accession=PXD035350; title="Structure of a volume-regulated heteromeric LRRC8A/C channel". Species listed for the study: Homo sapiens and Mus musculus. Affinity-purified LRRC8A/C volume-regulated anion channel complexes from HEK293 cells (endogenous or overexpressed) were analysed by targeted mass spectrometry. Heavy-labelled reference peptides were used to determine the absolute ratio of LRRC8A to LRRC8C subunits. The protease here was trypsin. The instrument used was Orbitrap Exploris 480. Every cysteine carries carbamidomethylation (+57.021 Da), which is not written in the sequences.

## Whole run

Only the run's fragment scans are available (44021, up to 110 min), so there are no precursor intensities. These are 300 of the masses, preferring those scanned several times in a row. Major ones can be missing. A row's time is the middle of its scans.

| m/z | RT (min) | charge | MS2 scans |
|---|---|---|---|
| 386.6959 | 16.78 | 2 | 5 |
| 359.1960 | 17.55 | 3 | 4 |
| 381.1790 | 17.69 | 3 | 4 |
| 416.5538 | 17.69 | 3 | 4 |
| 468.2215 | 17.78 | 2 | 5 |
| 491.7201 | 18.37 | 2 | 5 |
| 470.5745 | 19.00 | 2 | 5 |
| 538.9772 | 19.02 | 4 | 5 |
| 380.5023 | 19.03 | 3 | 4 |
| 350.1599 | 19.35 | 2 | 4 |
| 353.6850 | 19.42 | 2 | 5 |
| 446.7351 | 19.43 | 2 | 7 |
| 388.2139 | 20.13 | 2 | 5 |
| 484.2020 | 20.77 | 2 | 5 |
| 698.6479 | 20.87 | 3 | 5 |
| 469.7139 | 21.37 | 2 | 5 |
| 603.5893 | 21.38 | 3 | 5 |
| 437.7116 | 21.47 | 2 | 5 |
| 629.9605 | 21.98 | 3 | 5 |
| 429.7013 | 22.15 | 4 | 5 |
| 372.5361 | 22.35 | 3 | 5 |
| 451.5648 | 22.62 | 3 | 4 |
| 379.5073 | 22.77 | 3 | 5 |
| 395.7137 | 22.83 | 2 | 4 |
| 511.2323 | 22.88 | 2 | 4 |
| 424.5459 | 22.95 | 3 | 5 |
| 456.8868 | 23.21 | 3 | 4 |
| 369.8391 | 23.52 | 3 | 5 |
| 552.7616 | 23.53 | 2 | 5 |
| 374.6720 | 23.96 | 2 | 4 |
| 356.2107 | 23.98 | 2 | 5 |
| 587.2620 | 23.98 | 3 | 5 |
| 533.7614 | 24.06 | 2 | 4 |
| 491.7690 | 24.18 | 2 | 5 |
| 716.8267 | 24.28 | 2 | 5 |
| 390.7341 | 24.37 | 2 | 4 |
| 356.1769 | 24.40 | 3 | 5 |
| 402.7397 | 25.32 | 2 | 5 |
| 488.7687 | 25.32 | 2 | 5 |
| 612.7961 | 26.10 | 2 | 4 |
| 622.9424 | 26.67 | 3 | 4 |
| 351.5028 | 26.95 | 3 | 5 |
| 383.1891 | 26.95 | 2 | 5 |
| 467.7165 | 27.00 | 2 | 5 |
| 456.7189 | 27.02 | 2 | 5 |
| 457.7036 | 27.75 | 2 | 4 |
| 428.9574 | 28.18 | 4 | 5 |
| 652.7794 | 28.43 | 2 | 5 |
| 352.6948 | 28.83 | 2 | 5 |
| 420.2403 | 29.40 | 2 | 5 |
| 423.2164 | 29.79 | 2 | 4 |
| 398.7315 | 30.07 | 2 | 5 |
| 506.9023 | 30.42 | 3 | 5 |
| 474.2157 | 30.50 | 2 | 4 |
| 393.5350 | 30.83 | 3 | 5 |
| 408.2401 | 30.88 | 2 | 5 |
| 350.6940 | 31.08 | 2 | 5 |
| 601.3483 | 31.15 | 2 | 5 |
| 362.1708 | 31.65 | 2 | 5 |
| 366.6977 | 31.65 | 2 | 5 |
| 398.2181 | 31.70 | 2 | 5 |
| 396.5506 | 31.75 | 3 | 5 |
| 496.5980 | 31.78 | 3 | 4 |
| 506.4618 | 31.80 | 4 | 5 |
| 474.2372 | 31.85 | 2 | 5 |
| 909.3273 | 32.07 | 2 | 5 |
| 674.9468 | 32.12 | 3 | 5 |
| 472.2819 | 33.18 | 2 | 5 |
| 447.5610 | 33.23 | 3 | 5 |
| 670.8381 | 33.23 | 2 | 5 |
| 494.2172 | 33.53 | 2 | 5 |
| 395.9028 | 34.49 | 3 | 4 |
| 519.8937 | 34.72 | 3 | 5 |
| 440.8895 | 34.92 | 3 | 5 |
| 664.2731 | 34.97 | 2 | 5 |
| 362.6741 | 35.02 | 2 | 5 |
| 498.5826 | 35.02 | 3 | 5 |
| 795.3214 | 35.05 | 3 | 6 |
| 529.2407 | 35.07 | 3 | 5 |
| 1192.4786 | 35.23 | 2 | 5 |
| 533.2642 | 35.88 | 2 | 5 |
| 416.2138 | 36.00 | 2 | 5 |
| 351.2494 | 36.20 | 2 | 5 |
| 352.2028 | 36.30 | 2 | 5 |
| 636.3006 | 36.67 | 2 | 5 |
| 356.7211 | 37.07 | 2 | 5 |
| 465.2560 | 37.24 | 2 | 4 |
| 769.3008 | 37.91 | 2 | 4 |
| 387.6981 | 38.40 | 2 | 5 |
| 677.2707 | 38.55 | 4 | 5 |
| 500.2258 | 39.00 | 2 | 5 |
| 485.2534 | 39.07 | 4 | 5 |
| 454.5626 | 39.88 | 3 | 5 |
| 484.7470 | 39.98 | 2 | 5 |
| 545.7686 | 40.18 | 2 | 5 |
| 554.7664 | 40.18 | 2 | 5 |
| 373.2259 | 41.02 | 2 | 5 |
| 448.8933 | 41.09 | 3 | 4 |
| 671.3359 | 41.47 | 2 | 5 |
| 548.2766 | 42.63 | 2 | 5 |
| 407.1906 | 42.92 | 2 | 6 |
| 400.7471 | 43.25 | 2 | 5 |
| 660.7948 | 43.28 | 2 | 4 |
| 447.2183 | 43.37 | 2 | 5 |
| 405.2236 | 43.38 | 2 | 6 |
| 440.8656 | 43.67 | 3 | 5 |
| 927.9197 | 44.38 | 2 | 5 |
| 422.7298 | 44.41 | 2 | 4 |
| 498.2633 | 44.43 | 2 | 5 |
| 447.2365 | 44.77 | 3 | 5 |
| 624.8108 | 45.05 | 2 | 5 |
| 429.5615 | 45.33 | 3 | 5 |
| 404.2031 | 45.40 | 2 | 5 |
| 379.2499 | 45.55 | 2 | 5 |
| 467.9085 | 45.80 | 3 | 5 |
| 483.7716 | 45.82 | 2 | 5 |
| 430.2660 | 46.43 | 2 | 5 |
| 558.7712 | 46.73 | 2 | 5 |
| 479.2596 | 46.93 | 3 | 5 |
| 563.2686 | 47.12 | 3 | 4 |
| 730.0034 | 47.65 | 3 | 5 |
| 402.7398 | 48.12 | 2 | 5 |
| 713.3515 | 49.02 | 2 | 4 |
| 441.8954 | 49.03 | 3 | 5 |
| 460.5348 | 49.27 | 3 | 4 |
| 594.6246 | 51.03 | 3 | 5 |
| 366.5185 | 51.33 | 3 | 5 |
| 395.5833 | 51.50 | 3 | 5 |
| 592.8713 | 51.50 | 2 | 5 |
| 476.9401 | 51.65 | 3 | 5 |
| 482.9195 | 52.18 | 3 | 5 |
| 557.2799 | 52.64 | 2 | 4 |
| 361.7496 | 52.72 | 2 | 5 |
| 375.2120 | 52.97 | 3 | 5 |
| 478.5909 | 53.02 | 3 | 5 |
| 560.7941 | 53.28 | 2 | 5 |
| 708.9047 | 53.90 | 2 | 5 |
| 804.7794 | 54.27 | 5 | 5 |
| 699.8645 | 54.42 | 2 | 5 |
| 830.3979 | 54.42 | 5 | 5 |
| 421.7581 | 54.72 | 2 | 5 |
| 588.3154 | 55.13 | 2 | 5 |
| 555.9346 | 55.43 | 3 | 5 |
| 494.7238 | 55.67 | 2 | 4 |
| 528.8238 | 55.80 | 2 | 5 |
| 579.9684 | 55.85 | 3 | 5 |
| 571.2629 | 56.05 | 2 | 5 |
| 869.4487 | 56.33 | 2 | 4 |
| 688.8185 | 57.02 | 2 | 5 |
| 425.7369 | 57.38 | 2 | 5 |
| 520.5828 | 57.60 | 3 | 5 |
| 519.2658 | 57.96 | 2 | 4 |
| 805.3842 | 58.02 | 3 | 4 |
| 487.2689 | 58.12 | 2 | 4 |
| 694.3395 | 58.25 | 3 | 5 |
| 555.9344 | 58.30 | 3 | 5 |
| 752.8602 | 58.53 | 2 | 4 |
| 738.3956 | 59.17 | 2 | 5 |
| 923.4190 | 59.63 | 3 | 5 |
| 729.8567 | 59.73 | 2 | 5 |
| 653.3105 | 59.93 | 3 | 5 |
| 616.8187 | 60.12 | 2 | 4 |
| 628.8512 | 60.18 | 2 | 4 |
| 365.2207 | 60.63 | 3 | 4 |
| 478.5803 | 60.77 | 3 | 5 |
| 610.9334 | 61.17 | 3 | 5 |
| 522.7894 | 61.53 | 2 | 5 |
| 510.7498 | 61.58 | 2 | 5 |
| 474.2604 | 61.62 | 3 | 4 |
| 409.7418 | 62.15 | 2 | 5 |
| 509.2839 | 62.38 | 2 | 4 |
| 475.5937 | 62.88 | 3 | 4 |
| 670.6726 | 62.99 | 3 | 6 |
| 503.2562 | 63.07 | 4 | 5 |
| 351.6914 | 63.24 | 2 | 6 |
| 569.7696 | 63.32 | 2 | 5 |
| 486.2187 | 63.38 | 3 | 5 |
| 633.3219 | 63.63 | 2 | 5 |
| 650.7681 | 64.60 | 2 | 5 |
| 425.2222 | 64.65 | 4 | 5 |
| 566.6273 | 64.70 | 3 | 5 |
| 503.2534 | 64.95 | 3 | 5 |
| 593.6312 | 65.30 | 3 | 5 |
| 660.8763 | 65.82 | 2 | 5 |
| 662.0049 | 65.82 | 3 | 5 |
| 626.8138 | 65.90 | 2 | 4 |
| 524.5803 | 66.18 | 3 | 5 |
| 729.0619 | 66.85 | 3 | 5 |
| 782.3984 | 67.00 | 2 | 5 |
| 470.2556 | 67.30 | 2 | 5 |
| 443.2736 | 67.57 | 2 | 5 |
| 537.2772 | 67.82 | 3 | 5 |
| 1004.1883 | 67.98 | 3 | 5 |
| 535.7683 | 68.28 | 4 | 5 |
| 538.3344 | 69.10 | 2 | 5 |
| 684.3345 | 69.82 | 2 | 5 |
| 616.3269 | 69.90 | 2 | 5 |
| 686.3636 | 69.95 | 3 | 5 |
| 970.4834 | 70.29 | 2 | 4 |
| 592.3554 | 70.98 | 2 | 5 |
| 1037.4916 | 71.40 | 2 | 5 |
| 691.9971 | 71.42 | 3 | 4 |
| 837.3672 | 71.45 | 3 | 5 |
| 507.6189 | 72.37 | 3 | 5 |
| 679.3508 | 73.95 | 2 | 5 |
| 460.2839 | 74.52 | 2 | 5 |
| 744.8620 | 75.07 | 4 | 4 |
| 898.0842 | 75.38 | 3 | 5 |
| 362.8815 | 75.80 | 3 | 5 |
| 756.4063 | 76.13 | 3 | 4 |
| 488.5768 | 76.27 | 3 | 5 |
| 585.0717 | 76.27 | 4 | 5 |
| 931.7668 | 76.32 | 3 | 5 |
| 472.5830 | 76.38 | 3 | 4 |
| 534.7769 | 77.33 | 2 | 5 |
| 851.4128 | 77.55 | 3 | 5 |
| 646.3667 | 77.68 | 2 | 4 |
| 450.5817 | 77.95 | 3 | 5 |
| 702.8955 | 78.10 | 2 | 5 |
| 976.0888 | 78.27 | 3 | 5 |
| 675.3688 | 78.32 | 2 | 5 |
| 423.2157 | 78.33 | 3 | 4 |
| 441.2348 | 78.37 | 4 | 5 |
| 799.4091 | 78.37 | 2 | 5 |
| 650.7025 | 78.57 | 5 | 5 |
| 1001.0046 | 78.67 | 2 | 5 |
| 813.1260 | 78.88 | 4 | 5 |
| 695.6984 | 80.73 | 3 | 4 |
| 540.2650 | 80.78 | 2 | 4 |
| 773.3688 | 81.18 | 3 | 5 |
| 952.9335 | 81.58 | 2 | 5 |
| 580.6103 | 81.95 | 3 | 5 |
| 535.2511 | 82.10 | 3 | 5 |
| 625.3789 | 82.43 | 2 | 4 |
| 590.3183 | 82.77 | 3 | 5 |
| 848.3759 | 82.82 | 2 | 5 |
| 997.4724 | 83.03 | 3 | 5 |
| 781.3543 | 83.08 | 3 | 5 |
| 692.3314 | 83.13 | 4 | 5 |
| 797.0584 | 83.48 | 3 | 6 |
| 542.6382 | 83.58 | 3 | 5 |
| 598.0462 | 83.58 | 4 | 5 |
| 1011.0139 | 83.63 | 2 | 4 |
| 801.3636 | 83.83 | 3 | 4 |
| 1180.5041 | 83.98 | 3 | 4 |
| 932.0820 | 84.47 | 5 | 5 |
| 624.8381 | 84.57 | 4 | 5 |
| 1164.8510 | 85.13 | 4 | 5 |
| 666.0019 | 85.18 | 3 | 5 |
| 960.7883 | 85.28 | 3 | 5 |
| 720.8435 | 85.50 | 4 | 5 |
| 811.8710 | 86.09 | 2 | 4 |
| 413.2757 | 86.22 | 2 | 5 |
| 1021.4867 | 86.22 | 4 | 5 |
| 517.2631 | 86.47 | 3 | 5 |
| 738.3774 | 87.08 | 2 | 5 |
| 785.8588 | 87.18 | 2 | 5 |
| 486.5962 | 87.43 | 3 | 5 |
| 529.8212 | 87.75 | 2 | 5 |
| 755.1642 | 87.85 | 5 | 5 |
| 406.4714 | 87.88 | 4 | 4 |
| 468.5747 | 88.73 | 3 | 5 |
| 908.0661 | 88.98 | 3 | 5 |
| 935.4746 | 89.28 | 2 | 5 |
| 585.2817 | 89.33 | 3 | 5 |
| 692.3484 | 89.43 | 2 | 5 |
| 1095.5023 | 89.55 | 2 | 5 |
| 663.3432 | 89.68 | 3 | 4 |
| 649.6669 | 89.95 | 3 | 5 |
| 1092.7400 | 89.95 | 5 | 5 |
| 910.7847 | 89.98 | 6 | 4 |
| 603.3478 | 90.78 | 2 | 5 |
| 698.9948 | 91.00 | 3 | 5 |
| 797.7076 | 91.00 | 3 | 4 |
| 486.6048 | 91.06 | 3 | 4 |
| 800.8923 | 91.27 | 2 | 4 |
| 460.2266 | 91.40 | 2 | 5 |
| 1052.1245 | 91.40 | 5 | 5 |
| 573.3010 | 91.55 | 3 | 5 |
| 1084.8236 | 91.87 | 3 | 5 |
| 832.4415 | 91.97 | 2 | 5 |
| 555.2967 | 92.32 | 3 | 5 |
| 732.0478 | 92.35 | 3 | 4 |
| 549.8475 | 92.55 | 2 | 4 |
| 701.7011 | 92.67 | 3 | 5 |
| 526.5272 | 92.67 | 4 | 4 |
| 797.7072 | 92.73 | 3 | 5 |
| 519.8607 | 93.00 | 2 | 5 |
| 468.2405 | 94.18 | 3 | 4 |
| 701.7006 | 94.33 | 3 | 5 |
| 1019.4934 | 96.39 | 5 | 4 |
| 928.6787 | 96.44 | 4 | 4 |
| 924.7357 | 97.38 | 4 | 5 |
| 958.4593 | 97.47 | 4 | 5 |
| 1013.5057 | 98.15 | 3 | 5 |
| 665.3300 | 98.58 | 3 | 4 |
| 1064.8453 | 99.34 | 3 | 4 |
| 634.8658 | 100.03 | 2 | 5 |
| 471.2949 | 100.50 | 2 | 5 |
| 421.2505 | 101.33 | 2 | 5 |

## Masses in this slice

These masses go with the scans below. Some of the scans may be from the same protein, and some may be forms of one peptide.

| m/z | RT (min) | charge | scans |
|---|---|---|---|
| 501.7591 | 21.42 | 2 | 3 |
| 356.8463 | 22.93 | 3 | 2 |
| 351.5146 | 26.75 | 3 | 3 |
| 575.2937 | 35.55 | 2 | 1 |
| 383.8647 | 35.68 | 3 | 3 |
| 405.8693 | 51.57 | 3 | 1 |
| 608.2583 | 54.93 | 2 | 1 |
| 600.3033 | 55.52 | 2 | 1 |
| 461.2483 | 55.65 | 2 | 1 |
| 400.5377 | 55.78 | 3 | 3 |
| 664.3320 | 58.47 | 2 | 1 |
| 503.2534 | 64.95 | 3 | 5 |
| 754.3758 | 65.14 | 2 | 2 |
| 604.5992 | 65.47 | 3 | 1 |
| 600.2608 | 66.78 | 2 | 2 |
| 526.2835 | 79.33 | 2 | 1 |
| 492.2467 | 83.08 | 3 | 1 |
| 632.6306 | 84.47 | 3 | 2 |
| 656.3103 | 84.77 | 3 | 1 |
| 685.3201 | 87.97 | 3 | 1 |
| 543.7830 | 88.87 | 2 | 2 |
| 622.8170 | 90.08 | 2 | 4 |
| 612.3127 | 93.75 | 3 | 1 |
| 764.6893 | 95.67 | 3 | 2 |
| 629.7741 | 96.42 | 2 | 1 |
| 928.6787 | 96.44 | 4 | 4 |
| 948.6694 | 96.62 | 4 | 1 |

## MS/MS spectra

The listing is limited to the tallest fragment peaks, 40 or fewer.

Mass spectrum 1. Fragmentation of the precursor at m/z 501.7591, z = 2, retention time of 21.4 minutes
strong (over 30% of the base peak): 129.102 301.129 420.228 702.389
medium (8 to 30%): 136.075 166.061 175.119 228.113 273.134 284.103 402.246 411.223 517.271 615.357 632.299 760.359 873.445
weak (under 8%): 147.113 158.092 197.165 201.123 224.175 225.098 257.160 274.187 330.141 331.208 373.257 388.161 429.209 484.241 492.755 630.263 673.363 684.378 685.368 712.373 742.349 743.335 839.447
Fragment annotation: y1 +R at 175.119; y2 +V at 274.187; y3 +V at 373.257; y5 +NQ at 615.357; y6 +S at 702.389; y7 +H at 839.447; y7++ at 420.228; b2 +YH at 301.129; b3 +S at 388.161; b5 +NQ at 630.263; y1-NH3 at 158.092; y2-NH3 at 257.160; y6-H2O at 684.378; y6-NH3 at 685.368; y7-H2O++ at 411.223; a2 at 273.134; precursor-H2O++ at 492.755; internal HS at 225.098; internal SNQ at 330.141; internal SNQV at 429.209; Imm-Y at 136.075
Proposed peptides:
  YHSNQVVR (99%)

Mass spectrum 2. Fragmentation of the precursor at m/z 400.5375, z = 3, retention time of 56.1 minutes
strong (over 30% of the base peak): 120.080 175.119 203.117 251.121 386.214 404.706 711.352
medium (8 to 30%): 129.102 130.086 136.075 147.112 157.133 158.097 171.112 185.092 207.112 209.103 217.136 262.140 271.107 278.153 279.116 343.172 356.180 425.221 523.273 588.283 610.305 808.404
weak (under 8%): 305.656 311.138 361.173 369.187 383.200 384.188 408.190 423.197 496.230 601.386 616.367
Fragment annotation: y1 +R at 175.119; y3 +PN at 386.214; y4 +H at 523.273; y4++ at 262.140; y5 +S at 610.305; y5++ at 305.656; y6 +T at 711.352; y6++ at 356.180; y7 +P at 808.404; y7++ at 404.706; b2 +FM at 279.116; y3-NH3 at 369.187; a2 at 251.121; internal PTSH at 423.197; Imm-F at 120.080
Proposed peptides:
  FMLPTSHPNR (99%)

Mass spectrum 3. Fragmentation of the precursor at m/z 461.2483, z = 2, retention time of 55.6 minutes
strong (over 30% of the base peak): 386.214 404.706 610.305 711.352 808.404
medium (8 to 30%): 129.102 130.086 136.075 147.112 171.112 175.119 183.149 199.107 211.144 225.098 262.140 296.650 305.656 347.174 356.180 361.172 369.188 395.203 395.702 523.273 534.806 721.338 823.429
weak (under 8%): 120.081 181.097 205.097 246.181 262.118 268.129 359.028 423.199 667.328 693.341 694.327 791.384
Against scan 2, this peptide measures about 278.11 Da lighter. Shared peaks include scan 2's y4, y4++, y5, y5++, y6, y6++, y7 and y7++.
Fragment annotation: y1 +R at 175.119; y3 +PN at 386.214; y4 +H at 523.273; y4++ at 262.140; y5 +S at 610.305; y5++ at 305.656; y6 +T at 711.352; y6++ at 356.180; y7 +P at 808.404; y7++ at 404.706; b2 +LP at 211.144; y3-NH3 at 369.188; y5-H2O++ at 296.650; y6-H2O at 693.341; y6-NH3 at 694.327; y6-H2O++ at 347.174; y7-NH3 at 791.384; y7-H2O++ at 395.702; a2 at 183.149; internal PT-CO at 171.112; internal PT-H2O at 181.097; internal PT at 199.107; internal SH at 225.098; internal PTSH at 423.199
Proposed peptides:
  LPTSHPNR (99%)

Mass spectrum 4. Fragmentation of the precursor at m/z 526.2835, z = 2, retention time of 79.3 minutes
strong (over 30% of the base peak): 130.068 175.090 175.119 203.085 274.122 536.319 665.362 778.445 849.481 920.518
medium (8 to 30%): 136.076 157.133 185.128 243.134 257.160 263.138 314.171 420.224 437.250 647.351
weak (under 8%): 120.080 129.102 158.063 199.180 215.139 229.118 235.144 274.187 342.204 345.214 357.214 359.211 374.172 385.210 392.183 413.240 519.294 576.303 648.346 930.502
Fragment annotation: y1 +R at 175.119; y2 +V at 274.187; y3 +Y at 437.250; y4 +V at 536.319; y5 +E at 665.362; y6 +L at 778.445; y7 +A at 849.481; y8 +A at 920.518; b2 +MA at 203.085; b3 +A at 274.122; y2-NH3 at 257.160; y3-NH3 at 420.224; y4-NH3 at 519.294; y5-H2O at 647.351; a2 at 175.090; internal AL-CO at 157.133; internal AL at 185.128; internal LE-CO at 215.139; internal EV at 229.118; internal VY-CO at 235.144; internal LE at 243.134; internal VY at 263.138; internal ALE at 314.171; internal LEV at 342.204; internal EVY-H2O at 374.172; internal AALE at 385.210; internal EVY at 392.183; internal ALEV at 413.240; Imm-Y at 136.076
Proposed peptides:
  MAALEVYVR (99%)

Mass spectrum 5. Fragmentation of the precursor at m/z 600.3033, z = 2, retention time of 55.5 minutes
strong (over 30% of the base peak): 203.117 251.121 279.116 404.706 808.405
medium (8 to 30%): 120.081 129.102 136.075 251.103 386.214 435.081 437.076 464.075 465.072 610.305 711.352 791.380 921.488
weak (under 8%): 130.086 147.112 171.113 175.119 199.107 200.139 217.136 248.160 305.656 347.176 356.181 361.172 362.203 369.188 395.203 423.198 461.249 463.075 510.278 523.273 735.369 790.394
Same neutral mass as scan 2, at another charge. Recurring here: scan 2's y3, y4, y5, y5++, y6, y6++, y7 and y7++.
Fragment annotation: y1 +R at 175.119; y3 +PN at 386.214; y4 +H at 523.273; y5 +S at 610.305; y5++ at 305.656; y6 +T at 711.352; y6++ at 356.181; y7 +P at 808.405; y7++ at 404.706; y8 +L at 921.488; y8++ at 461.249; b2 +FM at 279.116; y3-NH3 at 369.188; y6-H2O++ at 347.176; y7-H2O at 790.394; y7-NH3 at 791.380; a2 at 251.121; internal PT-CO at 171.113; internal PT at 199.107; internal PTSH at 423.198; Imm-F at 120.081
Proposed peptides:
  FMLPTSHPNR (99%)

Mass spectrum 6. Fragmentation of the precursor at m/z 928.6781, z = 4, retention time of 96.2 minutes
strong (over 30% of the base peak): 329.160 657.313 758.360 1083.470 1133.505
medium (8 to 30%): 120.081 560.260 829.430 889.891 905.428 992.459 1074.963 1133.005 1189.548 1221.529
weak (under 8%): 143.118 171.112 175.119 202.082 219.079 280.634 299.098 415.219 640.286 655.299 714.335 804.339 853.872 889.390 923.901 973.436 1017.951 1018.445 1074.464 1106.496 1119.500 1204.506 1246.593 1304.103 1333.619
Fragment annotation: y1 +R at 175.119; y4 +PCQ at 560.260; y4++ at 280.634; y5 +P at 657.313; y5++ at 329.160; y6 +T at 758.360; y7 +F at 905.428; y8 +S at 992.459; y9 +N at 1106.496; y10 +D at 1221.529; b2 +MS at 219.079; b9 at 1018.445; b14++ at 804.339; b15++ +V at 853.872; b16++ +A at 889.390; b18+++ +SV at 655.299; b20++ +SD at 1083.470; b21++ +V at 1133.005; b22++ +L at 1189.548; y5-NH3 at 640.286; y10-NH3 at 1204.506; b17-H2O++ at 923.901; b18-H2O++ at 973.436; b20-H2O++ at 1074.464; b20-NH3++ at 1074.963; internal VA-CO at 143.118; internal VA at 171.112; internal SN at 202.082; internal SDVL at 415.219; Imm-F at 120.081; b16++ isotope at 889.891; b21++ isotope at 1133.505
Proposed peptides:
  MSFSSNLNHYGMTHVASVSDVLLDNSFTPPCQR (99%)

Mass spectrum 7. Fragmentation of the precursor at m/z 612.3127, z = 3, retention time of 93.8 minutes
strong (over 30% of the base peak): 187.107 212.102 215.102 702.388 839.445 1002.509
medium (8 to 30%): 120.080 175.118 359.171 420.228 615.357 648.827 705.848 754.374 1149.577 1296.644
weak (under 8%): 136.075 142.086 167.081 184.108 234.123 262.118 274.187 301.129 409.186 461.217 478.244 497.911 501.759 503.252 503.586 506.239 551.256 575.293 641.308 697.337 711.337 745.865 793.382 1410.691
Compared with scan 1, this peptide measures about 832.41 Da heavier. Recurring here: scan 1's y1, y2, y5, y6, y7 and y7++.
Fragment annotation: y1 +R at 175.118; y2 +V at 274.187; y5 +NQV at 615.357; y6 +S at 702.388; y7 +H at 839.445; y7++ at 420.228; y8 +Y at 1002.509; y8++ at 501.759; y9 +F at 1149.577; y9++ at 575.293; y10 +F at 1296.644; y10++ at 648.827; y11 +N at 1410.691; y11++ at 705.848; y12++ +P at 754.374; y12+++ at 503.252; b2 +DV at 215.102; y11-NH3++ at 697.337; y12-NH3++ at 745.865; a2 at 187.107; internal PN-CO at 184.108; internal PN at 212.102; internal NF-CO at 234.123; internal NF at 262.118; internal YH at 301.129; internal PNF at 359.171; internal NFF at 409.186; internal PNFF at 506.239; Imm-F at 120.080; Imm-Y at 136.075; y12+++ isotope at 503.586
Proposed peptides:
  DVLPNFFYHSNQVVR (99%)

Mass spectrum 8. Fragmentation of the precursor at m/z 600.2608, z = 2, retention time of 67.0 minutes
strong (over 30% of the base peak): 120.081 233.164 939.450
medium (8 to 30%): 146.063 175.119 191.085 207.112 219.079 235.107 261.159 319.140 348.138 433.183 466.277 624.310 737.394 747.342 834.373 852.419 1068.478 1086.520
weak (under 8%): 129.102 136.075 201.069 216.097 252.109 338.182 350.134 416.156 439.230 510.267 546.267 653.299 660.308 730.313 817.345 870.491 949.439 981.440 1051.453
Fragment annotation: y2 +HY at 319.140; y3 +N at 433.183; y4 +L at 546.267; y5 +N at 660.308; y6 +S at 747.342; y7 +S at 834.373; y8 +F at 981.440; y9 +S at 1068.478; b2 +MS at 219.079; y3-NH3 at 416.156; y6-NH3 at 730.313; y7-NH3 at 817.345; y9-NH3 at 1051.453; b2-H2O at 201.069; b3-H2O at 348.138; a2 at 191.085; internal SF-CO at 207.112; internal SF at 235.107; internal NH at 252.109; Imm-F at 120.081; Imm-Y at 136.075
Proposed peptides:
  MSFSSNLNHY (99%)

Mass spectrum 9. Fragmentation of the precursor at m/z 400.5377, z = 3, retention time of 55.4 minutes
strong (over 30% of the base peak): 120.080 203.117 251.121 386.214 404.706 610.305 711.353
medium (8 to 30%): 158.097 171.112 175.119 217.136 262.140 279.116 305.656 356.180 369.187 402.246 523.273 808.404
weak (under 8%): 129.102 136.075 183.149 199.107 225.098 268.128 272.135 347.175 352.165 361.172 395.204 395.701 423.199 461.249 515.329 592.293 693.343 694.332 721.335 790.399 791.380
Same precursor as scan 2. Shared peaks include that scan's y4, y4++, y5, y5++, y6, y6++, y7 and y7++.
Fragment annotation: y1 +R at 175.119; y3 +PN at 386.214; y4 +H at 523.273; y4++ at 262.140; y5 +S at 610.305; y5++ at 305.656; y6 +T at 711.353; y6++ at 356.180; y7 +P at 808.404; y7++ at 404.706; y8++ +L at 461.249; b2 +FM at 279.116; y2-NH3 at 272.135; y3-NH3 at 369.187; y5-H2O at 592.293; y6-H2O at 693.343; y6-NH3 at 694.332; y6-H2O++ at 347.175; y7-H2O at 790.399; y7-NH3 at 791.380; y7-H2O++ at 395.701; a2 at 251.121; internal PT-CO at 171.112; internal PT at 199.107; internal SH at 225.098; internal PTSH at 423.199; Imm-F at 120.080
Proposed peptides:
  FMLPTSHPNR (99%)

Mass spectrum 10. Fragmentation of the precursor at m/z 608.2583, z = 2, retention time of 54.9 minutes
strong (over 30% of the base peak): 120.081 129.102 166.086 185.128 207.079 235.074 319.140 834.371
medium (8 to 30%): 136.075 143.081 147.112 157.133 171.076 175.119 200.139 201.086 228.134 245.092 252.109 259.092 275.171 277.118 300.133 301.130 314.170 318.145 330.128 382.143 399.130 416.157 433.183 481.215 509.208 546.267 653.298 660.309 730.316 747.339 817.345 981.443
Compared with scan 8, the neutral mass is about 15.99 Da heavier. Recurring here: scan 8's y2, y3, y4, y5, y6, y7 and y8. Moved by the same mass: that scan's b2 to 235.074.
Fragment annotation: y2 +HY at 319.140; y3 +N at 433.183; y4 +L at 546.267; y5 +N at 660.309; y6 +S at 747.339; y7 +S at 834.371; y8 +F at 981.443; b2 +M[Oxidation]S at 235.074; b3 +F at 382.143; y2-H2O at 301.130; y3-NH3 at 416.157; y6-NH3 at 730.316; y7-NH3 at 817.345; b2-CH4SO at 171.076; b3-CH4SO at 318.145; b9-NH3++ at 509.208; a2 at 207.079; internal NL-CO at 200.139; internal NL at 228.134; internal NH at 252.109; Imm-F at 120.081; Imm-Y at 136.075
Proposed peptides:
  M[Oxidation]SFSSNLNHY (99%)

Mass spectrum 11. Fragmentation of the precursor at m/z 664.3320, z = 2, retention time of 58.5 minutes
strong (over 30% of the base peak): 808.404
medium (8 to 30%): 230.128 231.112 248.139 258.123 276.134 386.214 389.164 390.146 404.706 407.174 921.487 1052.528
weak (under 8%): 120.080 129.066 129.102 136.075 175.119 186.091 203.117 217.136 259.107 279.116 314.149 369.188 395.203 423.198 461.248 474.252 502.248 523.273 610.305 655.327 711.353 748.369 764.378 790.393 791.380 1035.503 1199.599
Compared with scan 5, the neutral mass is about 128.06 Da heavier. The peaks in common include scan 5's y3, y4, y5, y6, y7, y7++, y8 and y8++. Moved by the same mass: that scan's b2 to 407.174 (b3 here).
Fragment annotation: y1 +R at 175.119; y3 +PN at 386.214; y4 +H at 523.273; y5 +S at 610.305; y6 +T at 711.353; y7 +P at 808.404; y7++ at 404.706; y8 +L at 921.487; y8++ at 461.248; y9 +M at 1052.528; y10 +F at 1199.599; b2 +QF at 276.134; b3 +M at 407.174; y3-NH3 at 369.188; y7-H2O at 790.393; y7-NH3 at 791.380; y9-NH3 at 1035.503; b2-H2O at 258.123; b2-NH3 at 259.107; b3-H2O at 389.164; b3-NH3 at 390.146; b4-H2O at 502.248; a2 at 248.139; precursor-H2O++ at 655.327; internal FM at 279.116; internal PTSH at 423.198; Imm-F at 120.080
Proposed peptides:
  QFMLPTSHPNR (99%)

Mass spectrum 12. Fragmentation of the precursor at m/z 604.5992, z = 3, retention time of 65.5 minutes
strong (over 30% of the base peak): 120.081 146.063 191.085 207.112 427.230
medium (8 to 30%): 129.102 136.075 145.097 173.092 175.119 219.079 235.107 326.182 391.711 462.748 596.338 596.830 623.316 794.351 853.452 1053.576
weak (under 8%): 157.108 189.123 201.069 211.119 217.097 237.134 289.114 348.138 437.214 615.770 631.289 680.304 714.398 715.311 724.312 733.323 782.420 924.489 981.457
Fragment annotation: y2 +VA at 189.123; y3 +H at 326.182; y4 +T at 427.230; y6 +GM[Oxidation] at 631.289; y7 +Y at 794.351; y12++ at 680.304; b2 +MS at 219.079; y9-CH4SO at 981.457; y13-NH3++ at 715.311; b2-H2O at 201.069; b3-H2O at 348.138; a2 at 191.085; internal SF-CO at 207.112; internal SF-H2O at 217.097; internal SF at 235.107; internal HV at 237.134; internal SSN at 289.114; Imm-F at 120.081; Imm-Y at 136.075
Proposed peptides:
  MSFSSNLNHYGM[Oxidation]THVA (90%)

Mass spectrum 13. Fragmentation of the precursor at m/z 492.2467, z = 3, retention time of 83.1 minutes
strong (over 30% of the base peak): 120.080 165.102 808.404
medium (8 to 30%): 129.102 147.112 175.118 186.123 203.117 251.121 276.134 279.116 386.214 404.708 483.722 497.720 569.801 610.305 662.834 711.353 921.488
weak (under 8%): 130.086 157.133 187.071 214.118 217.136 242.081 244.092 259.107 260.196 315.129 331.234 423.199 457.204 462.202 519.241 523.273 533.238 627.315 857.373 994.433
Relative to scan 11, the neutral mass is about 147.07 Da heavier. Shared peaks include that scan's y1, y3, y4, y5, y6, y7, y7++ and y8. Moved by the same mass: scan 11's b2 to 423.199 (b3 here).
Fragment annotation: y1 +R at 175.118; y3 +PN at 386.214; y4 +H at 523.273; y5 +S at 610.305; y6 +T at 711.353; y7 +P at 808.404; y7++ at 404.708; y8 +L at 921.488; b2 +FQ at 276.134; b3 +F at 423.199; b2-NH3 at 259.107; internal FM-CO at 251.121; internal FM at 279.116; Imm-F at 120.080
Proposed peptides:
  FQFMLPTSHPNR (99%)

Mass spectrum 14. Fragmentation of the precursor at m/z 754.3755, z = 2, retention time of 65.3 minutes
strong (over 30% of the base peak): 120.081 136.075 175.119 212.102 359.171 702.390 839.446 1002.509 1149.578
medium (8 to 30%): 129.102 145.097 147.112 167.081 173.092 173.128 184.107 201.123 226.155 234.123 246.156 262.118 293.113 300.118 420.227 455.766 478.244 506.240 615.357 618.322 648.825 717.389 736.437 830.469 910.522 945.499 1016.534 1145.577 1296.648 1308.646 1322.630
Relative to scan 7, this peptide measures about 327.18 Da lighter. Recurring here: scan 7's y5, y6, y7, y7++, y8, y9, y10 and y10++.
Fragment annotation: y1 +R at 175.119; y5 at 615.357; y6 +S at 702.390; y7 +H at 839.446; y7++ at 420.227; y8 +Y at 1002.509; y9 +F at 1149.578; y10 +F at 1296.648; y10++ at 648.825; b2 +PN at 212.102; b3 +F at 359.171; b4 +F at 506.240; a2 at 184.107; a4 at 478.244; internal NF-CO at 234.123; internal NF at 262.118; Imm-F at 120.081; Imm-Y at 136.075
Proposed peptides:
  PNFFYHSNQVVR (99%)

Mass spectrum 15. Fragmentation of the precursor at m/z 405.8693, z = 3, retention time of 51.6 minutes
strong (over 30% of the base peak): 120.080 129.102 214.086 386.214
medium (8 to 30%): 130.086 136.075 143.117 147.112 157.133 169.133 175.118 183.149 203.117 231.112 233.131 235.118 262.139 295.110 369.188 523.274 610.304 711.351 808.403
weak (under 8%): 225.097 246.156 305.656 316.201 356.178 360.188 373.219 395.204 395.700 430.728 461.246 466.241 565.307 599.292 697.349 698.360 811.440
Compared with scan 5, this peptide measures about 15.99 Da heavier. The peaks in common include that scan's y3, y4, y5, y5++, y6, y6++, y7 and y8++. Shifted by that mass: that scan's b2 to 295.110.
Fragment annotation: y1 +R at 175.118; y3 +PN at 386.214; y4 +H at 523.274; y4++ at 262.139; y5 +S at 610.304; y5++ at 305.656; y6 +T at 711.351; y6++ at 356.178; y7 +P at 808.403; y8++ +L at 461.246; b2 +FM[Oxidation] at 295.110; y3-NH3 at 369.188; y7-H2O++ at 395.700; b2-CH4SO at 231.112; internal SH at 225.097; internal HP at 235.118; Imm-F at 120.080
Proposed peptides:
  FM[Oxidation]LPTSHPNR (99%)

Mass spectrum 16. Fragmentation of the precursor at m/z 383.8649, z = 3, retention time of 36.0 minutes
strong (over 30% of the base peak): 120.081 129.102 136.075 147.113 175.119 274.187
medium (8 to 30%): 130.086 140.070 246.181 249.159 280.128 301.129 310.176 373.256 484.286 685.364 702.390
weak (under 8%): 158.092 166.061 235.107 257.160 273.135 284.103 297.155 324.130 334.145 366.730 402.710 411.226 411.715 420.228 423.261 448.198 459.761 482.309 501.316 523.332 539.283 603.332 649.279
Relative to scan 1, this peptide measures about 147.07 Da heavier. Recurring here: scan 1's y1, y2, y3, y6 and y7++. Moved by the same mass: scan 1's b2 to 448.198 (b3 here).
Fragment annotation: y1 +R at 175.119; y2 +V at 274.187; y3 +V at 373.256; y4 +Q at 501.316; y6 +SN at 702.390; y7++ +H at 420.228; b3 +FYH at 448.198; b5 +SN at 649.279; y1-NH3 at 158.092; y2-NH3 at 257.160; y4-NH3 at 484.286; y6-NH3 at 685.364; y7-H2O++ at 411.226; y7-NH3++ at 411.715; internal YH-CO at 273.135; internal YH at 301.129; Imm-F at 120.081; Imm-Y at 136.075
Proposed peptides:
  FYHSNQVVR (99%)

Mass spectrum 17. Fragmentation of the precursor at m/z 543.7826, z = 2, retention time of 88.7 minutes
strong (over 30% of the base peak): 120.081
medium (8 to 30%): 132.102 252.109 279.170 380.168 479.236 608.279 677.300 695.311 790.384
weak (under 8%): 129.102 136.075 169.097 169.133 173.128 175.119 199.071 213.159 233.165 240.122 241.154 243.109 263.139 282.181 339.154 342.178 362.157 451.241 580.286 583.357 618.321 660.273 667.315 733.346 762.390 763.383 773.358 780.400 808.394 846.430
Fragment annotation: y1 +L at 132.102; y2 +F at 279.170; b2 +HN at 252.109; b3 +Q at 380.168; b4 +V at 479.236; b4++ at 240.122; b5 +E at 608.279; b6 +S at 695.311; b7 +I at 808.394; b3-H2O at 362.157; b6-H2O at 677.300; b6-H2O++ at 339.154; b7-H2O at 790.384; a4 at 451.241; a5 at 580.286; a6 at 667.315; a7 at 780.400; internal NQ at 243.109; internal NQV at 342.178; Imm-F at 120.081
Proposed peptides:
  HNQVESIFL (99%)

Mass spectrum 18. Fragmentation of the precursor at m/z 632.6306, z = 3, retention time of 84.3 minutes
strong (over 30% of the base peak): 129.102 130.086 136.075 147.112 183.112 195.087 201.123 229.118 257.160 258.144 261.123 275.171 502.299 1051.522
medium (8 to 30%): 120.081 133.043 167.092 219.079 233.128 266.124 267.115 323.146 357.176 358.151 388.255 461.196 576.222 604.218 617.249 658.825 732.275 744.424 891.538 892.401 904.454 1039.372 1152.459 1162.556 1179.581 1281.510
Fragment annotation: y1 +K at 147.112; y2 +Q at 275.171; y3 +L at 388.255; y4 +N at 502.299; y6 +IE at 744.424; y7 +C at 904.454; y8 +F at 1051.522; y9 +Q at 1179.581; y10++ +H at 658.825; b2 +ID at 229.118; b9 at 1152.459; y1-H2O at 129.102; y1-NH3 at 130.086; y2-H2O at 257.160; y2-NH3 at 258.144; y9-NH3 at 1162.556; a2 at 201.123; internal GH-CO at 167.092; internal GH at 195.087; internal HQ at 266.124; internal GHQ at 323.146; internal IEN at 357.176; internal YGH at 358.151; Imm-F at 120.081; Imm-C(cam) at 133.043; Imm-Y at 136.075
Proposed peptides:
  IDMYGHQFCIENLQK (99%)

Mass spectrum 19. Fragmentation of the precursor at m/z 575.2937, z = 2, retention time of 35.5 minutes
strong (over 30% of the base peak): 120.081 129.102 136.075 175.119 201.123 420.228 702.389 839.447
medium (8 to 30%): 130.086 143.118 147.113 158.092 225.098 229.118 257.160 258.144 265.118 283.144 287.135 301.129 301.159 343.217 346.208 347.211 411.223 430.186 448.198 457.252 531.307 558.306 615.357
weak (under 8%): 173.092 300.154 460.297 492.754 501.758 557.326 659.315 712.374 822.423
The same neutral mass as scan 16, at another charge. Shared peaks include scan 16's b3, y1, y6 and y7++.
Fragment annotation: y1 +R at 175.119; y5 at 615.357; y6 +S at 702.389; y7 +H at 839.447; y7++ at 420.228; y8++ +Y at 501.758; b3 +FYH at 448.198; y1-NH3 at 158.092; y2-NH3 at 257.160; y7-NH3 at 822.423; y7-H2O++ at 411.223; y8-H2O++ at 492.754; b3-H2O at 430.186; a2 at 283.144; internal HS at 225.098; internal YH at 301.129; Imm-F at 120.081; Imm-Y at 136.075
Proposed peptides:
  FYHSNQVVR (99%)

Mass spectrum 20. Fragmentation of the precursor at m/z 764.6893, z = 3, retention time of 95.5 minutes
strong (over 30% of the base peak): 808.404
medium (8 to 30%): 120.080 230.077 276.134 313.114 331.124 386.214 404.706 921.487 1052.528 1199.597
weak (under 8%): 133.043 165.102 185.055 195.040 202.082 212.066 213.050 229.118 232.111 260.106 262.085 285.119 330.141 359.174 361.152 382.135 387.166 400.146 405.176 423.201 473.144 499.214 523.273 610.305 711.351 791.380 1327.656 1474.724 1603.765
Relative to scan 13, this peptide measures about 817.33 Da heavier. Shared peaks include that scan's y3, y4, y5, y6, y7, y7++ and y8.
Fragment annotation: y3 +PNR at 386.214; y4 +H at 523.273; y5 +S at 610.305; y6 +T at 711.351; y7 +P at 808.404; y7++ at 404.706; y8 +L at 921.487; y9 +M at 1052.528; y10 +F at 1199.597; y11 +Q at 1327.656; y12 +F at 1474.724; y13 +E at 1603.765; b2 +DN at 230.077; b3 +T at 331.124; y7-NH3 at 791.380; b2-H2O at 212.066; b2-NH3 at 213.050; b3-H2O at 313.114; b4-H2O at 473.144; a2 at 202.082; internal VE at 229.118; internal CV-CO at 232.111; internal CV at 260.106; internal TC at 262.085; internal FQ at 276.134; internal CVV at 359.174; internal TCV at 361.152; internal EFQ-H2O at 387.166; internal EFQ at 405.176; internal FQF at 423.201; Imm-F at 120.080; Imm-C(cam) at 133.043
Proposed peptides:
  DNTCVVEFQFMLPTSHPNR (99%)

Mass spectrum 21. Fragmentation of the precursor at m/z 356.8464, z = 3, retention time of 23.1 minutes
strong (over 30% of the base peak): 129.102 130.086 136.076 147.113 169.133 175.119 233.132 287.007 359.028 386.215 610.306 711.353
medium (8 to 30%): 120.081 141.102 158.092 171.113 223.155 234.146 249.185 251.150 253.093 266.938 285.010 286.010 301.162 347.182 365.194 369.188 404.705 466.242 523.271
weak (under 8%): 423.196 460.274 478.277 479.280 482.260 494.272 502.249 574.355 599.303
Against scan 15, this peptide measures about 147.07 Da lighter. The peaks in common include scan 15's y1, y3, y4, y5 and y6.
Fragment annotation: y1 +R at 175.119; y3 +PN at 386.215; y4 +H at 523.271; y5 +S at 610.306; y6 +T at 711.353; y7++ +P at 404.705; y1-NH3 at 158.092; y3-NH3 at 369.188; b5-CH4SO at 482.260; a2 at 233.132; internal PTSH at 423.196
Proposed peptides:
  M[Oxidation]LPTSHPNR (99%)

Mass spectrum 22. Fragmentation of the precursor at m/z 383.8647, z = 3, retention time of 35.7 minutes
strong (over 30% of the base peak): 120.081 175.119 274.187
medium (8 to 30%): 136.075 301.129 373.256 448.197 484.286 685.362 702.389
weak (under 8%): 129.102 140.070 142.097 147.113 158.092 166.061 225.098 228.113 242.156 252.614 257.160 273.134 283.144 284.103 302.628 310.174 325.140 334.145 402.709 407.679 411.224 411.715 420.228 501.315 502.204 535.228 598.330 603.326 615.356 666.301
The same neutral mass as scan 19, at another charge and at about the same time. Shared peaks include scan 19's b3, y1, y5, y6 and y7++.
Fragment annotation: y1 +R at 175.119; y2 +V at 274.187; y3 +V at 373.256; y4 +Q at 501.315; y5 +N at 615.356; y6 +S at 702.389; y7++ +H at 420.228; b3 +FYH at 448.197; b4 +S at 535.228; b5++ +N at 325.140; y1-NH3 at 158.092; y2-NH3 at 257.160; y4-NH3 at 484.286; y5-NH3 at 598.330; y6-NH3 at 685.362; y7-H2O++ at 411.224; y7-NH3++ at 411.715; a2 at 283.144; internal HS at 225.098; internal YH-CO at 273.134; internal YH at 301.129; internal YHSN at 502.204; Imm-F at 120.081; Imm-Y at 136.075
Proposed peptides:
  FYHSNQVVR (99%)

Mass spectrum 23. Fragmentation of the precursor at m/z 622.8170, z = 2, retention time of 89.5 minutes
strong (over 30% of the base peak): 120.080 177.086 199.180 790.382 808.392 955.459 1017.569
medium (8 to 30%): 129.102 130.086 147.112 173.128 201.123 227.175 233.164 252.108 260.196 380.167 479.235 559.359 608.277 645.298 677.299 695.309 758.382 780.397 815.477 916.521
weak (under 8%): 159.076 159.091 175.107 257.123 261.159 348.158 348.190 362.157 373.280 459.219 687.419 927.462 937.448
Compared with scan 17, this peptide measures about 158.07 Da heavier. Recurring here: scan 17's b2, b3, b4, b5, b6 and b7.
Fragment annotation: y2 +SA at 177.086; b2 +HN at 252.108; b3 +Q at 380.167; b4 +V at 479.235; b5 +E at 608.277; b6 +S at 695.309; b6++ at 348.158; b7 +I at 808.392; b8 +F at 955.459; y2-H2O at 159.076; b3-H2O at 362.157; b6-H2O at 677.299; b7-H2O at 790.382; b8-H2O at 937.448; a7 at 780.397; a8 at 927.462; internal SI-CO at 173.128; internal SI at 201.123; internal IF-CO at 233.164; internal IF at 261.159; internal SIF at 348.190; Imm-F at 120.080
Proposed peptides:
  HNQVESIFLSA (99%)

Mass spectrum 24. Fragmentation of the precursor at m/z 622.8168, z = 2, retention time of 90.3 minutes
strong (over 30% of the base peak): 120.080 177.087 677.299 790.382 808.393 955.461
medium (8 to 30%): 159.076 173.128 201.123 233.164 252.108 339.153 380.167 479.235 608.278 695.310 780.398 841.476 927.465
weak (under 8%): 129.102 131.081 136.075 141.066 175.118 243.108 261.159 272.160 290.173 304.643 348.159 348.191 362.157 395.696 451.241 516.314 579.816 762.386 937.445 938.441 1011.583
The same precursor as scan 23. The peaks in common include that scan's b3, b4, b5, b6, b6++, b7, b8 and y2.
Fragment annotation: y2 +SA at 177.087; y3 +L at 290.173; b2 +HN at 252.108; b3 +Q at 380.167; b4 +V at 479.235; b5 +E at 608.278; b5++ at 304.643; b6 +S at 695.310; b6++ at 348.159; b7 +I at 808.393; b8 +F at 955.461; y2-H2O at 159.076; y3-H2O at 272.160; b3-H2O at 362.157; b6-H2O at 677.299; b6-H2O++ at 339.153; b7-H2O at 790.382; b7-H2O++ at 395.696; b8-H2O at 937.445; b8-NH3 at 938.441; a4 at 451.241; a7 at 780.398; a8 at 927.465; internal SI-CO at 173.128; internal SI at 201.123; internal IF-CO at 233.164; internal NQ at 243.108; internal IF at 261.159; internal SIF at 348.191; Imm-F at 120.080
Proposed peptides:
  HNQVESIFLSA (99%)

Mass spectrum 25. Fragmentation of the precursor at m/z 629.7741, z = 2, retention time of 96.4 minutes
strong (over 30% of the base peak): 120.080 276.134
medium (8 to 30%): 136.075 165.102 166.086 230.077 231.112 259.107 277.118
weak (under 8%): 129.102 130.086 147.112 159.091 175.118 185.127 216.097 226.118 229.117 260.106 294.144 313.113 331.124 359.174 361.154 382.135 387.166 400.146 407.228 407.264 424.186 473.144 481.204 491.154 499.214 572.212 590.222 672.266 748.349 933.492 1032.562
Against scan 20, the neutral mass is about 1033.51 Da lighter. Recurring here: scan 20's b2 and b3. Shifted by that mass: that scan's y10 to 166.086 (y1 here), y11 to 294.144 (y2 here).
Fragment annotation: y1 +F at 166.086; y2 +Q at 294.144; b2 +DN at 230.077; b3 +T at 331.124; b4 +C at 491.154; b5 +V at 590.222; y2-H2O at 276.134; y2-NH3 at 277.118; y3-NH3 at 424.186; b3-H2O at 313.113; b4-H2O at 473.144; b5-H2O at 572.212; b6-NH3 at 672.266; internal NT at 216.097; internal VE at 229.117; internal CV at 260.106; internal CVV at 359.174; internal TCV at 361.154; Imm-F at 120.080
Proposed peptides:
  DNTCVVEFQF (99%)

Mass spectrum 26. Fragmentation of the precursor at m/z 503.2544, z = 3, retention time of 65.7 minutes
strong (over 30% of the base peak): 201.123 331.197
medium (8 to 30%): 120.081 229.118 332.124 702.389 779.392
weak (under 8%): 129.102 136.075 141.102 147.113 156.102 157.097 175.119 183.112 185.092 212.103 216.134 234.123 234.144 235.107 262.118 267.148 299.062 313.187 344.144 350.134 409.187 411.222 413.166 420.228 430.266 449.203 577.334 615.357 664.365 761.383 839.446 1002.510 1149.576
Same neutral mass as scan 14, at another charge and at about the same time. Recurring here: scan 14's b2, y1, y5, y6, y7, y7++, y8 and y9.
Fragment annotation: y1 +R at 175.119; y5 at 615.357; y6 +S at 702.389; y7 +H at 839.446; y7++ at 420.228; y8 +Y at 1002.510; y9 +F at 1149.576; b2 +PN at 212.103; y7-H2O++ at 411.222; Imm-F at 120.081; Imm-Y at 136.075
Proposed peptides:
  PNFFYHSNQVVR (95%)

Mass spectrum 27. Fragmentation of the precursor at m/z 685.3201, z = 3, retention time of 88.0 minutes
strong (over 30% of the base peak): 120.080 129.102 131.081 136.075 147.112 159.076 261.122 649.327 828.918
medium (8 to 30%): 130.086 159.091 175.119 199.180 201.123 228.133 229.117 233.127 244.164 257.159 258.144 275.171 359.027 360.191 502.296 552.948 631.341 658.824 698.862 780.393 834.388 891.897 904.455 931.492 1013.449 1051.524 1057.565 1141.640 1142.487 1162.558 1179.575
Compared with scan 18, this peptide measures about 158.07 Da heavier. Recurring here: that scan's y1, y2, y4, y7, y8, y9 and y10++.
Fragment annotation: y1 +K at 147.112; y2 +Q at 275.171; y4 +NL at 502.296; y5 +E at 631.341; y7 +CI at 904.455; y8 +F at 1051.524; y9 +Q at 1179.575; y10++ +H at 658.824; y13++ +MYG at 834.388; y14++ +D at 891.897; b2 +SA at 159.076; y1-H2O at 129.102; y1-NH3 at 130.086; y2-H2O at 257.159; y2-NH3 at 258.144; y9-NH3 at 1162.558; a2 at 131.081; a3 at 244.164; internal ID-CO at 201.123; internal NL at 228.133; internal ID at 229.117; Imm-F at 120.080; Imm-Y at 136.075
Proposed peptides:
  SAIDMYGHQFCIENLQK (99%)

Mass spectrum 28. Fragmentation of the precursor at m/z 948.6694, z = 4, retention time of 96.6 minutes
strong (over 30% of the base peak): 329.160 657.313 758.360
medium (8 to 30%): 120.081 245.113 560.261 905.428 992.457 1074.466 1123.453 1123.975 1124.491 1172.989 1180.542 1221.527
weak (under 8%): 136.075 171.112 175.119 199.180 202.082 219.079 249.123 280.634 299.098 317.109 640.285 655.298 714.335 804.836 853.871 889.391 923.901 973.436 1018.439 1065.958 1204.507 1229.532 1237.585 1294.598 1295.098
Against scan 6, the neutral mass is about 79.97 Da heavier. The peaks in common include that scan's y4, y4++, y5, y5++, y6, y7, y8 and y10. Moved by the same mass, divided by the ion's charge: scan 6's b20++ to 1123.453, b21++ to 1172.989, b22++ to 1229.532.
Fragment annotation: y1 +R at 175.119; y4 +PCQ at 560.261; y4++ at 280.634; y5 +P at 657.313; y5++ at 329.160; y6 +T at 758.360; y7 +F at 905.428; y8 +S at 992.457; y10 +DN at 1221.527; b2 +MS at 219.079; b9 at 1018.439; b15++ at 853.871; b16++ +A at 889.391; b20++ at 1123.453; b21++ +V at 1172.989; b22++ +L at 1229.532; y5-NH3 at 640.285; y10-NH3 at 1204.507; b17-H3PO4++ at 923.901; b18-H3PO4++ at 973.436; b20-H3PO4++ at 1074.466; b22-H3PO4++ at 1180.542; b24-H3PO4++ at 1294.598; internal VA at 171.112; internal SN at 202.082; internal FT at 249.123; internal DNS-H2O at 299.098; internal DNS at 317.109; Imm-F at 120.081; Imm-Y at 136.075; b24-H3PO4++ isotope at 1295.098
Proposed peptides:
  MSFSSNLNHYGMTHVAS[Phospho]VSDVLLDNSFTPPCQR (90%)

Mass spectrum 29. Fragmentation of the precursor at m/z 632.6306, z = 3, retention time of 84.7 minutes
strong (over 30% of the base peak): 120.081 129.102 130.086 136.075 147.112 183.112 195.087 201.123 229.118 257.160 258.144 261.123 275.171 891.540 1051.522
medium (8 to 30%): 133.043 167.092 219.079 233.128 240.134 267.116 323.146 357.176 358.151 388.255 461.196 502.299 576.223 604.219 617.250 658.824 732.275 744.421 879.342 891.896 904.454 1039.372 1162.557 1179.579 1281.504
The same precursor as scan 18 and at about the same time. The peaks in common include scan 18's y2, y3, y4, y6, y7, y8, y9 and y10++.
Fragment annotation: y1 +K at 147.112; y2 +Q at 275.171; y3 +L at 388.255; y4 +N at 502.299; y6 +IE at 744.421; y7 +C at 904.454; y8 +F at 1051.522; y9 +Q at 1179.579; y10++ +H at 658.824; y14++ at 891.896; b2 +ID at 229.118; y1-H2O at 129.102; y1-NH3 at 130.086; y2-H2O at 257.160; y2-NH3 at 258.144; y9-NH3 at 1162.557; a2 at 201.123; internal GH-CO at 167.092; internal GH at 195.087; internal GHQ at 323.146; internal IEN at 357.176; internal YGH at 358.151; Imm-F at 120.081; Imm-C(cam) at 133.043; Imm-Y at 136.075
Proposed peptides:
  IDMYGHQFCIENLQK (99%)

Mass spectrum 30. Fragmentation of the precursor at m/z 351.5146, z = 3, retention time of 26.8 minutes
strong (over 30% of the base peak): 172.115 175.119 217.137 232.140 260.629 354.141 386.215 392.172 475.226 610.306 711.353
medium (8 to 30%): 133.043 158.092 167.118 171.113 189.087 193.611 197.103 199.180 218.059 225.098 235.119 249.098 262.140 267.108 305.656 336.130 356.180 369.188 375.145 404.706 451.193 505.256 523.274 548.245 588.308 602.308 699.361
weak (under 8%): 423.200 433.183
Against scan 21, this peptide measures about 16.00 Da lighter. The peaks in common include scan 21's y1, y3, y4, y5, y6 and y7++.
Fragment annotation: y1 +R at 175.119; y3 +PN at 386.215; y3++ at 193.611; y4 +H at 523.274; y4++ at 262.140; y5 +S at 610.306; y5++ at 305.656; y6 +T at 711.353; y6++ at 356.180; y7++ +P at 404.706; y1-NH3 at 158.092; y3-NH3 at 369.188; a2 at 217.137; internal TS at 189.087; internal SH-CO at 197.103; internal SH at 225.098; internal HP at 235.119; internal PTSH at 423.200
Proposed peptides:
  MLPTSHPNR (99%)

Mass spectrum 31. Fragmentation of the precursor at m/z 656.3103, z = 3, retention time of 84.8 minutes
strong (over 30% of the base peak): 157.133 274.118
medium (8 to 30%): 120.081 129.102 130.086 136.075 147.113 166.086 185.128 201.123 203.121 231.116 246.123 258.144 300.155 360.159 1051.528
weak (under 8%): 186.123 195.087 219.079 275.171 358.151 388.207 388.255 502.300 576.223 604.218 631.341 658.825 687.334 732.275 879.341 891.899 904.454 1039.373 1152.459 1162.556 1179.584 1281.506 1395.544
Relative to scan 18, the neutral mass is about 71.04 Da heavier. Shared peaks include scan 18's y1, y2, y3, y4, y7, y8, y9 and y10++. Shifted by that mass: scan 18's b2 to 300.155 (b3 here).
Fragment annotation: y1 +K at 147.113; y2 +Q at 275.171; y3 +L at 388.255; y4 +N at 502.300; y5 +E at 631.341; y7 +CI at 904.454; y8 +F at 1051.528; y9 +Q at 1179.584; y10++ +H at 658.825; y11++ +G at 687.334; y14++ +DMY at 891.899; b2 +AI at 185.128; b3 +D at 300.155; y1-H2O at 129.102; y1-NH3 at 130.086; y2-NH3 at 258.144; y9-NH3 at 1162.556; a2 at 157.133; internal GH at 195.087; internal YGH at 358.151; internal IDM at 360.159; Imm-F at 120.081; Imm-Y at 136.075
Proposed peptides:
  AIDMYGHQFCIENLQK (99%)

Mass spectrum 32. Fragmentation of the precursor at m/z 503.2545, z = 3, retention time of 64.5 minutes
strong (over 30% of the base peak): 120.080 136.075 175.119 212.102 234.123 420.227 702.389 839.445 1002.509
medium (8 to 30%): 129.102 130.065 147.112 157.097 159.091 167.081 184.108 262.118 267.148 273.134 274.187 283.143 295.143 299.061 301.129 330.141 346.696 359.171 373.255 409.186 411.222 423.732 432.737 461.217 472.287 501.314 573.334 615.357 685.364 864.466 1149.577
Same precursor as scan 26. Recurring here: that scan's b2, y1, y5, y6, y7, y7++, y8 and y9.
Fragment annotation: y1 +R at 175.119; y2 +V at 274.187; y3 +V at 373.255; y4 +Q at 501.314; y5 +N at 615.357; y6 +S at 702.389; y7 +H at 839.445; y7++ at 420.227; y8 +Y at 1002.509; y9 +F at 1149.577; b2 +PN at 212.102; b3 +F at 359.171; y6-NH3 at 685.364; y7-H2O++ at 411.222; a2 at 184.108; internal NF-CO at 234.123; internal NF at 262.118; internal FF-CO at 267.148; internal YH-CO at 273.134; internal FF at 295.143; internal YH at 301.129; internal SNQ at 330.141; internal NFF at 409.186; Imm-F at 120.080; Imm-Y at 136.075
Proposed peptides:
  PNFFYHSNQVVR (99%)

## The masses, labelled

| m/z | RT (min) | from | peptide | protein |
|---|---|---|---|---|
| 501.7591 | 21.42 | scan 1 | YHSNQVVR | ACACA |
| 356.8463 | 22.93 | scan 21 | M[Oxidation]LPTSHPNR | ACACA |
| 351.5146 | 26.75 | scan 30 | MLPTSHPNR | ACACA |
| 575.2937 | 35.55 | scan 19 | FYHSNQVVR | ACACA |
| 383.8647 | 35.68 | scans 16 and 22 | FYHSNQVVR | ACACA |
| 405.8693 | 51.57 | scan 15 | FM[Oxidation]LPTSHPNR | ACACA |
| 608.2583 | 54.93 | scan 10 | M[Oxidation]SFSSNLNHY | ACACA |
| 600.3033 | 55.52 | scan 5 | FMLPTSHPNR | ACACA |
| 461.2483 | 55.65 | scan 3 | LPTSHPNR | ACACA |
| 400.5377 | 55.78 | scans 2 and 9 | FMLPTSHPNR | ACACA |
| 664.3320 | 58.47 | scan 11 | QFMLPTSHPNR | ACACA |
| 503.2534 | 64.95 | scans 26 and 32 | PNFFYHSNQVVR | ACACA |
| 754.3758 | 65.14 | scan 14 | PNFFYHSNQVVR | ACACA |
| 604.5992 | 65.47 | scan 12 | MSFSSNLNHYGM[Oxidation]THVA | ACACA |
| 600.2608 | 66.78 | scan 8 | MSFSSNLNHY | ACACA |
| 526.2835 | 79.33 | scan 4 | MAALEVYVR | ACACA |
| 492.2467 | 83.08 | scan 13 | FQFMLPTSHPNR | ACACA |
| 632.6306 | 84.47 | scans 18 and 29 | IDMYGHQFCIENLQK | ACACA |
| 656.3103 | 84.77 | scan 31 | AIDMYGHQFCIENLQK | ACACA |
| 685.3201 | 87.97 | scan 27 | SAIDMYGHQFCIENLQK | ACACA |
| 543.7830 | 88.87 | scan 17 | HNQVESIFL | ACACA (or a close relative) |
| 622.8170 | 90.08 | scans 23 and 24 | HNQVESIFLSA | ACACA (or a close relative) |
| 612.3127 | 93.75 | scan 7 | DVLPNFFYHSNQVVR | ACACA |
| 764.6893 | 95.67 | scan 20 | DNTCVVEFQFMLPTSHPNR | ACACA |
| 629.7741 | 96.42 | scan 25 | DNTCVVEFQF | ACACA |
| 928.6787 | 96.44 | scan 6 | MSFSSNLNHYGMTHVASVSDVLLDNSFTPPCQR | ACACA |
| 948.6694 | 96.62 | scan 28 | MSFSSNLNHYGMTHVAS[Phospho]VSDVLLDNSFTPPCQR | ACACA |

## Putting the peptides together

- Scans 1, 2, 3, 4, 5, 6, 7, 8, 9, 10, 11, 12, 13, 14, 15, 16, 17, 18, 19, 20, 21, 22, 23, 24, 25, 26, 27, 28, 29, 30, 31 and 32: 20 peptides of Acetyl-CoA carboxylase 1 (ACACA, Q13085). These scans cover residues 1097-1122, 1132-1155, 1173-1191 and 1200-1232 of its 2346 residues. 2 of the peptides could also come from a close relative.